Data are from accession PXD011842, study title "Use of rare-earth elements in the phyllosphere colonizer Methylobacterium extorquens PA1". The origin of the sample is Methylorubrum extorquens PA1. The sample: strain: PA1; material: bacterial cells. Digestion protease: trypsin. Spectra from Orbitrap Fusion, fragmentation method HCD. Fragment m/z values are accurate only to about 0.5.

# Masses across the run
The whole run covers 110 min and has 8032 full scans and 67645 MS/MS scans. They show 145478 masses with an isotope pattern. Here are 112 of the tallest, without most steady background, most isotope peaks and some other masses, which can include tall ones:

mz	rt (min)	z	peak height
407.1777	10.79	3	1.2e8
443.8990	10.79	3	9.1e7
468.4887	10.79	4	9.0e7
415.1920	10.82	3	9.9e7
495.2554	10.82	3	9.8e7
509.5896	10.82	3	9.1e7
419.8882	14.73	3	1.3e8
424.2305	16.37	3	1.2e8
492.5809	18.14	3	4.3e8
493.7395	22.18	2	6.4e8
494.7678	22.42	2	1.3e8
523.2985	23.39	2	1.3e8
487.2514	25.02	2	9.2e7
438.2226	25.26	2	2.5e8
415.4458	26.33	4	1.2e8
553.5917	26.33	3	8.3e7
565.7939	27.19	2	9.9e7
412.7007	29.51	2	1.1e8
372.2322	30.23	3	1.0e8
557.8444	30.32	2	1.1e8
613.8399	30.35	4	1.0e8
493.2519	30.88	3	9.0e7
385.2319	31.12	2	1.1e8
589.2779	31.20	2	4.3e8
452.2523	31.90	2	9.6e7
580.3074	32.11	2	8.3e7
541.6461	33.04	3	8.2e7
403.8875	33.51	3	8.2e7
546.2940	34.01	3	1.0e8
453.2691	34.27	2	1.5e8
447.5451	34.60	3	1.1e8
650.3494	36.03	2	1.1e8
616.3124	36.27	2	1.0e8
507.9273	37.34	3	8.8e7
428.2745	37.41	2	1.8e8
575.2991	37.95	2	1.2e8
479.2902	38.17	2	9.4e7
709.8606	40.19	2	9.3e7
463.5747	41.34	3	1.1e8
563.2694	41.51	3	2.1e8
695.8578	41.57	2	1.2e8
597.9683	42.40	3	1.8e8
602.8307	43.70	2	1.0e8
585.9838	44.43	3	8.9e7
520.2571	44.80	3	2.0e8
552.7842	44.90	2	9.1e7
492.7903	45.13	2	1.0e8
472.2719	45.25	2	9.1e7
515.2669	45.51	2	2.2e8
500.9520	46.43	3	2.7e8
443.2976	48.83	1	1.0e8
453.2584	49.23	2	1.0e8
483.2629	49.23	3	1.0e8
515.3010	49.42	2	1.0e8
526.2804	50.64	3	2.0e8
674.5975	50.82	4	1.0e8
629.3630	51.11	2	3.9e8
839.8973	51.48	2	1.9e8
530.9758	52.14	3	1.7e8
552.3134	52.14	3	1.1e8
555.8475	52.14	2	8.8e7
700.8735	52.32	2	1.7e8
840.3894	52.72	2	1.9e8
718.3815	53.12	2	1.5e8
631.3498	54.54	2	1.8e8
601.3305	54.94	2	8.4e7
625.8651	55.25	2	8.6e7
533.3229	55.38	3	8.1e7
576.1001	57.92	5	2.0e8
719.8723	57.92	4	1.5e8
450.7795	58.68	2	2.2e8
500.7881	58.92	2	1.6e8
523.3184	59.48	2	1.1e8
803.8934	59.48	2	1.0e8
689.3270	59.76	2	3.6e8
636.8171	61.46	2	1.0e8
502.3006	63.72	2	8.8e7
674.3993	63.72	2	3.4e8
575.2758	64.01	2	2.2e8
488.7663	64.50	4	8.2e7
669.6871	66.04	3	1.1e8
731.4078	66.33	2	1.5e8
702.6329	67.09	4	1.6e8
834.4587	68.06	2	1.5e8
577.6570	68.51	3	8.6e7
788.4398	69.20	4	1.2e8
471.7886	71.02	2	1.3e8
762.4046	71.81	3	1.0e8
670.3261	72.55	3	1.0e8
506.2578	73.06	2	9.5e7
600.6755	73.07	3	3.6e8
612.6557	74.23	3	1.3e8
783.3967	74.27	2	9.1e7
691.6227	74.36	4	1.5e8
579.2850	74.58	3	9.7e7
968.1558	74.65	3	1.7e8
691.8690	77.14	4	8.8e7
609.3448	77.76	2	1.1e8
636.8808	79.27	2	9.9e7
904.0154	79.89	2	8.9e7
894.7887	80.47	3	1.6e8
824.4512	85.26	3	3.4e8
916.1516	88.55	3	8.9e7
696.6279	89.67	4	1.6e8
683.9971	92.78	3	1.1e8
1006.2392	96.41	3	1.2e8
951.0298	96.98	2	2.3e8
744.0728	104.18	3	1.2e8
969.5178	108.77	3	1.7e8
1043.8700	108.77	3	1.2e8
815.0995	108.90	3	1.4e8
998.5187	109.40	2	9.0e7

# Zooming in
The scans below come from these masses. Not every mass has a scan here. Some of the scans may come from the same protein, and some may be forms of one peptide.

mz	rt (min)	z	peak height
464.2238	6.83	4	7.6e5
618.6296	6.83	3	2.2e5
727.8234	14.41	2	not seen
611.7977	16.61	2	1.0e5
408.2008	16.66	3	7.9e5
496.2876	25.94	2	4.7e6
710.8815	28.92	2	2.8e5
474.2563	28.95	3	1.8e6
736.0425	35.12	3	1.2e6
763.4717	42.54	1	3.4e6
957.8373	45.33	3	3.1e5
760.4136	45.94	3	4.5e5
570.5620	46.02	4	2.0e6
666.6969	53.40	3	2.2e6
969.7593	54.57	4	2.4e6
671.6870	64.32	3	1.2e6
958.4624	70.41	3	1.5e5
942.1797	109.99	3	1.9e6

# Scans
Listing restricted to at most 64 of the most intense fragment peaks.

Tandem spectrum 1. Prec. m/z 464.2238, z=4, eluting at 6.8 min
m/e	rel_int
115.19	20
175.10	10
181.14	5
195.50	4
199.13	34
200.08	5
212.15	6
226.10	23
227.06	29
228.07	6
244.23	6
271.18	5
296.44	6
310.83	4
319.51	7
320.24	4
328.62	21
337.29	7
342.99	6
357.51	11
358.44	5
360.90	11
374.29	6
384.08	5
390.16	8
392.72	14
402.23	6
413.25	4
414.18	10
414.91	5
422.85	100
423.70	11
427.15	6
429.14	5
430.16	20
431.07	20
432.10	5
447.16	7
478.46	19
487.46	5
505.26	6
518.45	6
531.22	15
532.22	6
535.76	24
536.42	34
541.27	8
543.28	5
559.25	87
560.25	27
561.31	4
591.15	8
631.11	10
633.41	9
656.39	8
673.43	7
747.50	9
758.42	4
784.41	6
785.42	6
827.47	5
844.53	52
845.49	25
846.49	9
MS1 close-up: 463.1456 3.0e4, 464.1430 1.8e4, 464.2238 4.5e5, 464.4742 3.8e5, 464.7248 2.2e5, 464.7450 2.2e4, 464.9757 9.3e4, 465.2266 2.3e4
ID: SRGEEPQPEPNQDSKR (confidence 99%)
Annotated peaks:
- 175.10: y1
- 390.16: y3
- 505.26: y4
- 633.41: y5
- 747.50: y6
- 844.53: y7
- 422.85: y7^2
- 535.76: y9^2
- 357.51: y9^3
- 244.23: b2
- 430.16: b4
- 559.25: b5
- 656.39: b6
- 328.62: b6^2
- 784.41: b7
- 392.72: b7^2
- 478.46: y8-18^2
- 226.10: b2-18
- 227.06: b2-17
- 541.27: b5-18
- 402.23: a4
- 531.22: a5
- 560.25: b5 isotope
- 845.49: y7 isotope

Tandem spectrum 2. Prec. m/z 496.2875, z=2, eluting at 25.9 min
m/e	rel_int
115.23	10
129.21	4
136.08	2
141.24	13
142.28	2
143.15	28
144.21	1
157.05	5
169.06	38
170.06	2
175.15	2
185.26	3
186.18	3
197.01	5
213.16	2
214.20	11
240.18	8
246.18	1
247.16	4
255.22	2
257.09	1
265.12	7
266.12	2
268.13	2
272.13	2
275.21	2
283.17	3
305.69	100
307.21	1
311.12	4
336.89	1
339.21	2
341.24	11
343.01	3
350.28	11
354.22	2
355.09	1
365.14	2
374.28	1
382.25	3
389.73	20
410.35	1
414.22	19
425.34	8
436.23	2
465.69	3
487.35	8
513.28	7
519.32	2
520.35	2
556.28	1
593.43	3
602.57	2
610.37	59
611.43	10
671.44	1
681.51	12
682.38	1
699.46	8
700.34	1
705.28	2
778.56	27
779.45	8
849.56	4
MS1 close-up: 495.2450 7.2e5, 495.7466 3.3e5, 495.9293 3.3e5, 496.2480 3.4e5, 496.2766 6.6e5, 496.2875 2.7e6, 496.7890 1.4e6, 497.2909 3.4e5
ID: AAAPAPVAAPR (confidence 99%)
Annotated peaks:
- 272.13: y2
- 414.22: y4
- 513.28: y5
- 610.37: y6
- 305.69: y6^2
- 681.51: y7
- 341.24: y7^2
- 778.56: y8
- 389.73: y8^2
- 849.56: y9
- 425.34: y9^2
- 143.15: b2
- 214.20: b3
- 311.12: b4
- 382.25: b5
- 157.05: y1-18
- 593.43: y6-17
- 115.23: a2
- 186.18: a3
- 283.17: a4
- 354.22: a5
- 487.35: p-18^2
- 611.43: y6 isotope
- 682.38: y7 isotope
- 779.45: y8 isotope

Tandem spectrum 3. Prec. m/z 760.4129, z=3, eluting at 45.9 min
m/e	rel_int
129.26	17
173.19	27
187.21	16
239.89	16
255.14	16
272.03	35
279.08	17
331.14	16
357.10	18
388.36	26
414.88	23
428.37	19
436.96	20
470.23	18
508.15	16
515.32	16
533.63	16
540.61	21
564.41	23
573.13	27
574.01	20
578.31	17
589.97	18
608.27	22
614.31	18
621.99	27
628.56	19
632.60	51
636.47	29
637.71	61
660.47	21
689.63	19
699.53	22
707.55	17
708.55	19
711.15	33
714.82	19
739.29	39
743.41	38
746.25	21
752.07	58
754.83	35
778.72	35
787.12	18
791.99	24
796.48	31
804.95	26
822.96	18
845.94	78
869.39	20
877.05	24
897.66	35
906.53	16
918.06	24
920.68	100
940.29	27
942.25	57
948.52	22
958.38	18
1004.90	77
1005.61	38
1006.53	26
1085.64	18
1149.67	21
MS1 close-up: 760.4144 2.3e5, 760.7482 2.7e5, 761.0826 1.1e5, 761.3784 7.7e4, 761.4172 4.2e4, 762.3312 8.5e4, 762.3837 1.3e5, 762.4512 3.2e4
ID: LATVGFGGRREEVEAAPVPAPR (confidence 90%)
Annotated peaks:
- 272.03: y2
- 636.47: y6
- 707.55: y7
- 778.72: y8
- 711.15: y13^2
- 845.94: y16^2
- 573.13: b11^2
- 637.71: b12^2
- 787.12: b15^2
- 920.68: b18^2
- 614.31: b18^3
- 1004.90: b20^2
- 255.14: y2-17
- 628.56: b12-18^2 or b7-18
- 632.60: y18^3 or y12^2
- 754.83: p-18^3

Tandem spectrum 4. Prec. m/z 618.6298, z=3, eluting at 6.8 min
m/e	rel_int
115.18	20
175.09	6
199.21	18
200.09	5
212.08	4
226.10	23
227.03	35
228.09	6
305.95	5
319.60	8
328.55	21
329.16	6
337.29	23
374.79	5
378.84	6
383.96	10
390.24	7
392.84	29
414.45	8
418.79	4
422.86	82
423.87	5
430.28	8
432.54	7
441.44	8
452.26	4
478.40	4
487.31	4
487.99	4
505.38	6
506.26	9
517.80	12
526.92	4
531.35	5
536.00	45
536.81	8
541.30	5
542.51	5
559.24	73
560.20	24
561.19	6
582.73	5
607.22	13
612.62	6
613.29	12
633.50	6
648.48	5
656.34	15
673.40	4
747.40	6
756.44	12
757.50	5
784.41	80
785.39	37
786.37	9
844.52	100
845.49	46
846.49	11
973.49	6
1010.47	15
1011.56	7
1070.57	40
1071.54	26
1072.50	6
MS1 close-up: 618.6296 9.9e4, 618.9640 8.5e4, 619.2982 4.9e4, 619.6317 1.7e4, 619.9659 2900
Same neutral mass as scan 1, in a different charge state and at about the same time. Recurring here: scan 1's y1, y3, y4, y5, y6, y7, y7^2 and y9^2.
ID: SRGEEPQPEPNQDSKR (confidence 99%)
Annotated peaks:
- 175.09: y1
- 390.24: y3
- 505.38: y4
- 633.50: y5
- 747.40: y6
- 844.52: y7
- 422.86: y7^2
- 973.49: y8
- 1070.57: y9
- 536.00: y9^2
- 648.48: y11^2
- 430.28: b4
- 559.24: b5
- 656.34: b6
- 328.55: b6^2
- 784.41: b7
- 392.84: b7^2
- 441.44: b8^2
- 1010.47: b9
- 226.10: b2-18
- 541.30: b5-18
- 756.44: a7
- 560.20: b5 isotope
- 785.39: b7 isotope
- 845.49: y7 isotope
- 1011.56: b9 isotope
- 1071.54: y9 isotope

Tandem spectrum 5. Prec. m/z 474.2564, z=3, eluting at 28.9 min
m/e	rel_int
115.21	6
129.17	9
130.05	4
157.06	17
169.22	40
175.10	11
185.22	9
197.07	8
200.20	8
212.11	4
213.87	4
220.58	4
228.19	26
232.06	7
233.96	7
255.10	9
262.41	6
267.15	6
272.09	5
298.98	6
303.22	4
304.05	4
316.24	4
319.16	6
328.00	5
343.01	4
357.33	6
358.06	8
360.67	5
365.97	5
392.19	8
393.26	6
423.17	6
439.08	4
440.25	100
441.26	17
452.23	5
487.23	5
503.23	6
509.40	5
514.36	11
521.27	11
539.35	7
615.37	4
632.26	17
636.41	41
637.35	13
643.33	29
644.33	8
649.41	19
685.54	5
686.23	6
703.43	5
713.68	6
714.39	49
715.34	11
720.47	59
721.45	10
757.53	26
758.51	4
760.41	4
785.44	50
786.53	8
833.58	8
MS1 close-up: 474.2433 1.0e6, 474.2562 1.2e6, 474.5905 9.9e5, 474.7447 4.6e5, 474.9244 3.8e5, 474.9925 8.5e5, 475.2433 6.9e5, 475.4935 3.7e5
ID: REEVEAAPVPAPR (confidence 99%)
Annotated peaks:
- 175.10: y1
- 440.25: y4
- 539.35: y5
- 636.41: y6
- 514.36: b4
- 643.33: b5
- 714.39: b6
- 785.44: b7
- 157.06: y1-18
- 255.10: y2-17
- 521.27: y5-18
- 129.17: a1
- 441.26: y4 isotope
- 637.35: y6 isotope
- 644.33: b5 isotope
- 715.34: b6 isotope
- 786.53: b7 isotope

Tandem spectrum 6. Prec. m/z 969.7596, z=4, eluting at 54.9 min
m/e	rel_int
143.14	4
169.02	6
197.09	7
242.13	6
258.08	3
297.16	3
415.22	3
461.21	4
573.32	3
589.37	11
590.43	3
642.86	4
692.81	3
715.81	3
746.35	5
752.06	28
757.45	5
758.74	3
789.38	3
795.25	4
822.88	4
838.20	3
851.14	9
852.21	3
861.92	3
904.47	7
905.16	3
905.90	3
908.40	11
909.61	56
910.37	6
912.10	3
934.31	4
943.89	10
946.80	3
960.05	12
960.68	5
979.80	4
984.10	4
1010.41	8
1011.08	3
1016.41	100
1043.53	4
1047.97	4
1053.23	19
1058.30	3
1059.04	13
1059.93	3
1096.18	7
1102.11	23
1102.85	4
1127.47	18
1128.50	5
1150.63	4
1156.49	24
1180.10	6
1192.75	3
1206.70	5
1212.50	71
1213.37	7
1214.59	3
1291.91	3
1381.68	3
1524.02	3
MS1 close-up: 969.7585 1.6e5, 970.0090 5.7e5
ID: AAVPAYEQPAPAQAQEPAQAAN[+0.9840]GPYVPPRPQLARPPR (confidence 70%); else AAVPAYEQPAPAQAQEPAQAANGPYVPPRPQLARPPR at M+1 (confidence 5%)
Annotated peaks (first sequence):
- 642.86: y11^2
- 851.14: y15^2
- 908.40: y16^2
- 943.89: y17^2
- 979.80: y18^2
- 1043.53: y19^2
- 1127.47: y21^2
- 752.06: y21^3
- 1291.91: y24^2
- 1524.02: y29^2
- 1016.41: y29^3
- 1059.04: y30^3
- 1102.11: y31^3
- 1212.50: y34^3
- 143.14: b2
- 242.13: b3
- 573.32: b6
- 960.05: b19^2
- 909.61: b9-18
- 1053.23: y30-18^3 or y30-17^3
- 1156.49: y32^3 or b24-18^2

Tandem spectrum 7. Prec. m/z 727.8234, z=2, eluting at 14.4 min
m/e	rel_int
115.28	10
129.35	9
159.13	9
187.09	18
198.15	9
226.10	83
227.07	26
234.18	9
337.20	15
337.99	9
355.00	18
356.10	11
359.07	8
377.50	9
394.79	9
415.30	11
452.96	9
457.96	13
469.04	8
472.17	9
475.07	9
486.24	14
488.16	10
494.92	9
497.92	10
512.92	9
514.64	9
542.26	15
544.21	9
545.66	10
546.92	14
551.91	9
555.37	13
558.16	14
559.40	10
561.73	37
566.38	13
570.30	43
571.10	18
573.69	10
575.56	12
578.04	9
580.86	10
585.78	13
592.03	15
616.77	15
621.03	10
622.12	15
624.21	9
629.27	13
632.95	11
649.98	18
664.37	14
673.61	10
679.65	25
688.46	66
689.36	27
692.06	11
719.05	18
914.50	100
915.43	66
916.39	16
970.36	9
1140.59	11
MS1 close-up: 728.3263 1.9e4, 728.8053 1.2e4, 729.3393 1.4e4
ID: GEEPQPEPNQDSK (confidence 90%)
Annotated peaks:
- 234.18: y2
- 688.46: y6
- 914.50: y8
- 457.96: y8^2
- 570.30: y10^2
- 187.09: b2
- 159.13: a2
- 719.05: p-18^2
- 689.36: y6 isotope
- 915.43: y8 isotope

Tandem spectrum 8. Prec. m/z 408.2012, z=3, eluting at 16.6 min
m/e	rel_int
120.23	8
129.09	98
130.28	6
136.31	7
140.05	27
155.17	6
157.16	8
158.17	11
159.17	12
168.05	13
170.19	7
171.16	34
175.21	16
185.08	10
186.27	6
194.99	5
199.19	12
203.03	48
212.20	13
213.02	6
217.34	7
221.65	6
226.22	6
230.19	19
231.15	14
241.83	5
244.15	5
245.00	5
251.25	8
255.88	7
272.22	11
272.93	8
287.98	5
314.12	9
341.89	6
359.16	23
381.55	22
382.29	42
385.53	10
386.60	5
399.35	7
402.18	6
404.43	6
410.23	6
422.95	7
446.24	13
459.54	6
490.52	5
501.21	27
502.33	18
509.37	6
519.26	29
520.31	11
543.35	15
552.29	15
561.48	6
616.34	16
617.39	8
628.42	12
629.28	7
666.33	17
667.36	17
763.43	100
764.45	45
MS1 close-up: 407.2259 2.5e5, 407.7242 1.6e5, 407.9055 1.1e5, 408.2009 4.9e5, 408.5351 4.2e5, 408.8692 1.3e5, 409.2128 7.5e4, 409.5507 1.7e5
ID: TETKPFC[+57.0215]SPR (confidence 99%)
Annotated peaks:
- 175.21: y1
- 272.22: y2
- 359.16: y3
- 519.26: y4
- 666.33: y5
- 763.43: y6
- 382.29: y6^2
- 446.24: y7^2
- 561.48: y9^2
- 157.16: y1-18
- 158.17: y1-17
- 501.21: y4-18
- 552.29: y9-18^2
- 314.12: b3-18
- 203.03: a2
- 120.23: imm. F
- 520.31: y4 isotope
- 764.45: y6 isotope

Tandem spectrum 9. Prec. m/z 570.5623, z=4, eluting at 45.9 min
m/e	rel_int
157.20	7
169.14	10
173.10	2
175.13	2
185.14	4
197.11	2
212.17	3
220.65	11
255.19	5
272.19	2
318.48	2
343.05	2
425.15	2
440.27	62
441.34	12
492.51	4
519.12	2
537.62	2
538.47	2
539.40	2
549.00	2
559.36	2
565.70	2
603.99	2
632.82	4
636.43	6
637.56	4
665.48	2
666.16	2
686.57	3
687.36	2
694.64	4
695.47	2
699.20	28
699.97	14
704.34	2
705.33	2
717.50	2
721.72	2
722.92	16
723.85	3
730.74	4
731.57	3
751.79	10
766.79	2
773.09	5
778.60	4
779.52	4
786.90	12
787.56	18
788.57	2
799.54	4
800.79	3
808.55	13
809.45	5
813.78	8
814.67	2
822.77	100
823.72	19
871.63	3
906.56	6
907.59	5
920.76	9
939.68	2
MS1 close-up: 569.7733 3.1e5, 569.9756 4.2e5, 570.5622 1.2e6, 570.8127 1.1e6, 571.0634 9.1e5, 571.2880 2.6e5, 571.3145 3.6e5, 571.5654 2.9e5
The same neutral mass as scan 3, in a different charge state and at about the same time. Recurring here: that scan's b15^2, b18^2, y2 and y6.
ID: LATVGFGGRREEVEAAPVPAPR (confidence 99%)
Annotated peaks:
- 272.19: y2
- 440.27: y4
- 220.65: y4^2
- 636.43: y6
- 699.20: y20^3
- 722.92: y21^3
- 185.14: b2
- 751.79: b14^2
- 786.90: b15^2
- 822.77: b16^2
- 920.76: b18^2
- 255.19: y2-17
- 808.55: y15-18^2
- 441.34: y4 isotope

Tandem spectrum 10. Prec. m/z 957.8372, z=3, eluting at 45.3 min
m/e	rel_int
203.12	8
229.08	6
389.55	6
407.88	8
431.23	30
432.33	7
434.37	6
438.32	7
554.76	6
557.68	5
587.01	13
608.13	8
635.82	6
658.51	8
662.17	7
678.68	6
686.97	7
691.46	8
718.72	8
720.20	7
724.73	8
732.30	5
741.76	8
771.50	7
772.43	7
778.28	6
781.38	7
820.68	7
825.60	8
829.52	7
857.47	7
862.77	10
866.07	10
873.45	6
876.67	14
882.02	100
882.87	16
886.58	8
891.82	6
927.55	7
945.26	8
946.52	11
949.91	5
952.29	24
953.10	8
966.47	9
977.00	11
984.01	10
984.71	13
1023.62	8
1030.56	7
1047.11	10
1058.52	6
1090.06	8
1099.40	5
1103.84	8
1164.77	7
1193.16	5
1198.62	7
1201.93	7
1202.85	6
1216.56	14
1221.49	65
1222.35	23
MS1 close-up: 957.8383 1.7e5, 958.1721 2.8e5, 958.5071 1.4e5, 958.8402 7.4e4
ID: VEPALRAPAPQAPQYRPAQGNLDAQGR (confidence 60%)
Annotated peaks:
- 431.23: y4
- 984.01: y18^2
- 1103.84: y21^2
- 882.02: y25^3
- 229.08: b2
- 873.45: b16^2
- 1221.49: b23^2
- 432.33: y4 isotope

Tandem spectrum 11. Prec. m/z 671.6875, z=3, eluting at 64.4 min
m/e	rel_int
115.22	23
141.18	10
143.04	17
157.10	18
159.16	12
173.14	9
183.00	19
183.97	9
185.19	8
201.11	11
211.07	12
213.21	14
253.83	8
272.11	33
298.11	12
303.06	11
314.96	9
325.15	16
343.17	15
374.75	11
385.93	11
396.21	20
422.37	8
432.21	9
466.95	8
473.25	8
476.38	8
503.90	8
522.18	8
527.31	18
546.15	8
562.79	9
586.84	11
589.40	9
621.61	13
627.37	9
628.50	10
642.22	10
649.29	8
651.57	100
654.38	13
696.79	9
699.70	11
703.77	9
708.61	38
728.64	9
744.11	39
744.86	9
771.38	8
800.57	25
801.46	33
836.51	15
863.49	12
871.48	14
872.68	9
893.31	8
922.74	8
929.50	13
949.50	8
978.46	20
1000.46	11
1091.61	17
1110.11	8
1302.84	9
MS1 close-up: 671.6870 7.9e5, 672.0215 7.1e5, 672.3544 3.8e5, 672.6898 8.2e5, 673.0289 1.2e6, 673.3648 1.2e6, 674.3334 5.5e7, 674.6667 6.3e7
ID: AAEAAIANPLLDDVSMKGAR (confidence 99%)
Annotated peaks:
- 303.06: y3
- 649.29: y6
- 374.75: y7^2
- 863.49: y8
- 432.21: y8^2
- 978.46: y9
- 1091.61: y10
- 546.15: y10^2
- 651.57: y12^2
- 708.61: y13^2
- 744.11: y14^2
- 800.57: y15^2
- 871.48: y17^2
- 143.04: b2
- 272.11: b3
- 343.17: b4
- 527.31: b6
- 157.10: y1-18
- 396.21: b5-18
- 325.15: b4-18 or y6^2

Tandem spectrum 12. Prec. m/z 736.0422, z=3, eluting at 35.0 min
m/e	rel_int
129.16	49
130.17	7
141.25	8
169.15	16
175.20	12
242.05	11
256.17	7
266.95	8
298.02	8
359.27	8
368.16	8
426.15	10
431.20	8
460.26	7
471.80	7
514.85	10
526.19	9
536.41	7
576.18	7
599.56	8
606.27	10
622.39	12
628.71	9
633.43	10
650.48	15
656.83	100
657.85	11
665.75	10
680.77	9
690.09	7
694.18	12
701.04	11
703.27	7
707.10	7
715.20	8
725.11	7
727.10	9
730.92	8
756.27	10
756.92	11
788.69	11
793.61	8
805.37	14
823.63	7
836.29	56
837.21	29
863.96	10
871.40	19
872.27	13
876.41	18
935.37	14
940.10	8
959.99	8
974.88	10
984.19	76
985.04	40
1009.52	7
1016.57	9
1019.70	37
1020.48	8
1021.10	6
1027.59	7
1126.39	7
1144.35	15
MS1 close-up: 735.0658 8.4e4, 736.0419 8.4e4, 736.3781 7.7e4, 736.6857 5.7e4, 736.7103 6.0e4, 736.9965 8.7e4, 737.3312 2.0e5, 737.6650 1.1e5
ID: APAPQAPQYRPAQGNLDAQGR (confidence 99%)
Annotated peaks:
- 175.20: y1
- 431.20: y4
- 1126.39: y11
- 836.29: y15^2
- 871.40: y16^2
- 935.37: y17^2
- 984.19: y18^2
- 656.83: y18^3
- 1019.70: y19^2
- 169.15: b2
- 536.41: b6
- 633.43: b7
- 1016.57: b20^2
- 756.27: y7-17

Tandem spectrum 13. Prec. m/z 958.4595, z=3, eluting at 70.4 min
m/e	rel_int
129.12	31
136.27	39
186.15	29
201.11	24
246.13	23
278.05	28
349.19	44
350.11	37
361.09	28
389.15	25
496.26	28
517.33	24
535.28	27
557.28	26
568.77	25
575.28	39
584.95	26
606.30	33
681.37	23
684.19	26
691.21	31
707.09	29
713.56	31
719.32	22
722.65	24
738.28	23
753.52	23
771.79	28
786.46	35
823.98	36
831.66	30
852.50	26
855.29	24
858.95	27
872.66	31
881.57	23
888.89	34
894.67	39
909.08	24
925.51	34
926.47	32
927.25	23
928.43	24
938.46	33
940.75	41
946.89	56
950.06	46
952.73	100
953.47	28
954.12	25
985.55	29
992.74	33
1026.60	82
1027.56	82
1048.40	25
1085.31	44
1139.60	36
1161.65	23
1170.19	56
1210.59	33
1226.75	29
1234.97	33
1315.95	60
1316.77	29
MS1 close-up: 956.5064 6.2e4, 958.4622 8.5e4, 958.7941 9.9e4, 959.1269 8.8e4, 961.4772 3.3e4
ID: no reliable match

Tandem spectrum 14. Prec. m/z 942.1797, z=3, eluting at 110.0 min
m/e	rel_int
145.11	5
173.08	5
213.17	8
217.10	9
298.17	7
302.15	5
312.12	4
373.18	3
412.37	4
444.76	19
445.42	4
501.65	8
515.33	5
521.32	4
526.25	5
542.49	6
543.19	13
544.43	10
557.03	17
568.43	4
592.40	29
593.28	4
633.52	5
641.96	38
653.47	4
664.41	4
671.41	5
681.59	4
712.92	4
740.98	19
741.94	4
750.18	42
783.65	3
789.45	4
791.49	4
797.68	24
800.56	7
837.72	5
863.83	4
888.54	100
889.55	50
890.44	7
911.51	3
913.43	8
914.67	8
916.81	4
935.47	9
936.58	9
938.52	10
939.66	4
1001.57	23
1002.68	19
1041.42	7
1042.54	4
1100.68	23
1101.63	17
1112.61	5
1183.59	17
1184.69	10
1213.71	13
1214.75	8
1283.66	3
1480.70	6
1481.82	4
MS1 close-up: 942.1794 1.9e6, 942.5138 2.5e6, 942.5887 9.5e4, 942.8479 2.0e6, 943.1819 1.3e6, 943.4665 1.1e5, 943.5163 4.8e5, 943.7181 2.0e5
ID: TAEAGIQELQAAVDTLIVIPNQNLFR (confidence 99%)
Annotated peaks:
- 791.49: y6
- 888.54: y7
- 444.76: y7^2
- 1001.57: y8
- 501.65: y8^2
- 1100.68: y9
- 1213.71: y10
- 173.08: b2
- 302.15: b3
- 373.18: b4
- 543.19: b6
- 671.41: b7
- 913.43: b9
- 1041.42: b10
- 1112.61: b11
- 557.03: b11^2
- 1183.59: b12
- 592.40: b12^2
- 641.96: b13^2
- 750.18: b15^2
- 1480.70: b15-18
- 740.98: b15-18^2
- 797.68: b16-18^2
- 145.11: a2
- 515.33: a6
- 936.58: p-18^3
- 889.55: y7 isotope
- 1042.54: b10 isotope
- 1101.63: y9 isotope
- 1184.69: b12 isotope
- 1214.75: y10 isotope
- 1481.82: b15-18 isotope

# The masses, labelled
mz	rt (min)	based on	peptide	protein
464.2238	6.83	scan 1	SRGEEPQPEPNQDSKR	ftsZ
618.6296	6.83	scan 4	SRGEEPQPEPNQDSKR	ftsZ
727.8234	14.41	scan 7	GEEPQPEPNQDSK	ftsZ
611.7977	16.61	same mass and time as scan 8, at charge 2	TETKPFC[+57.0215]SPR	yacG
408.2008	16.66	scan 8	TETKPFC[+57.0215]SPR	yacG
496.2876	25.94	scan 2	AAAPAPVAAPR	ftsZ
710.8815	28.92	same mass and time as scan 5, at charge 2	REEVEAAPVPAPR	ftsZ
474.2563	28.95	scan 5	REEVEAAPVPAPR	ftsZ
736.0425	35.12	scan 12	APAPQAPQYRPAQGNLDAQGR	ftsZ
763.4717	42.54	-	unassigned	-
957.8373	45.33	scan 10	VEPALRAPAPQAPQYRPAQGNLDAQGR (uncertain)	ftsZ, if the peptide is right
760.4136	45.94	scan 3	LATVGFGGRREEVEAAPVPAPR	ftsZ
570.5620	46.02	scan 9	LATVGFGGRREEVEAAPVPAPR	ftsZ
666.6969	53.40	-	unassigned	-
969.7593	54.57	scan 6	AAVPAYEQPAPAQAQEPAQAAN[+0.9840]GPYVPPRPQLARPPR (uncertain)	ftsZ, if the peptide is right
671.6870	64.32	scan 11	AAEAAIANPLLDDVSMKGAR	ftsZ
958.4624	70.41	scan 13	unassigned	-
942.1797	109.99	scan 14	TAEAGIQELQAAVDTLIVIPNQNLFR	ftsZ

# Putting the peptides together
- Scans 1, 2, 3, 4, 5, 7, 9, 11, 12 and 14: 8 peptides of Cell division protein FtsZ (ftsZ, A0AAX3WBU7, Methylorubrum extorquens). These scans cover residues 149-174, 243-262, 481-496, 503-535 and 542-562 of its 585 residues. Scans 6 and 10 may belong here too.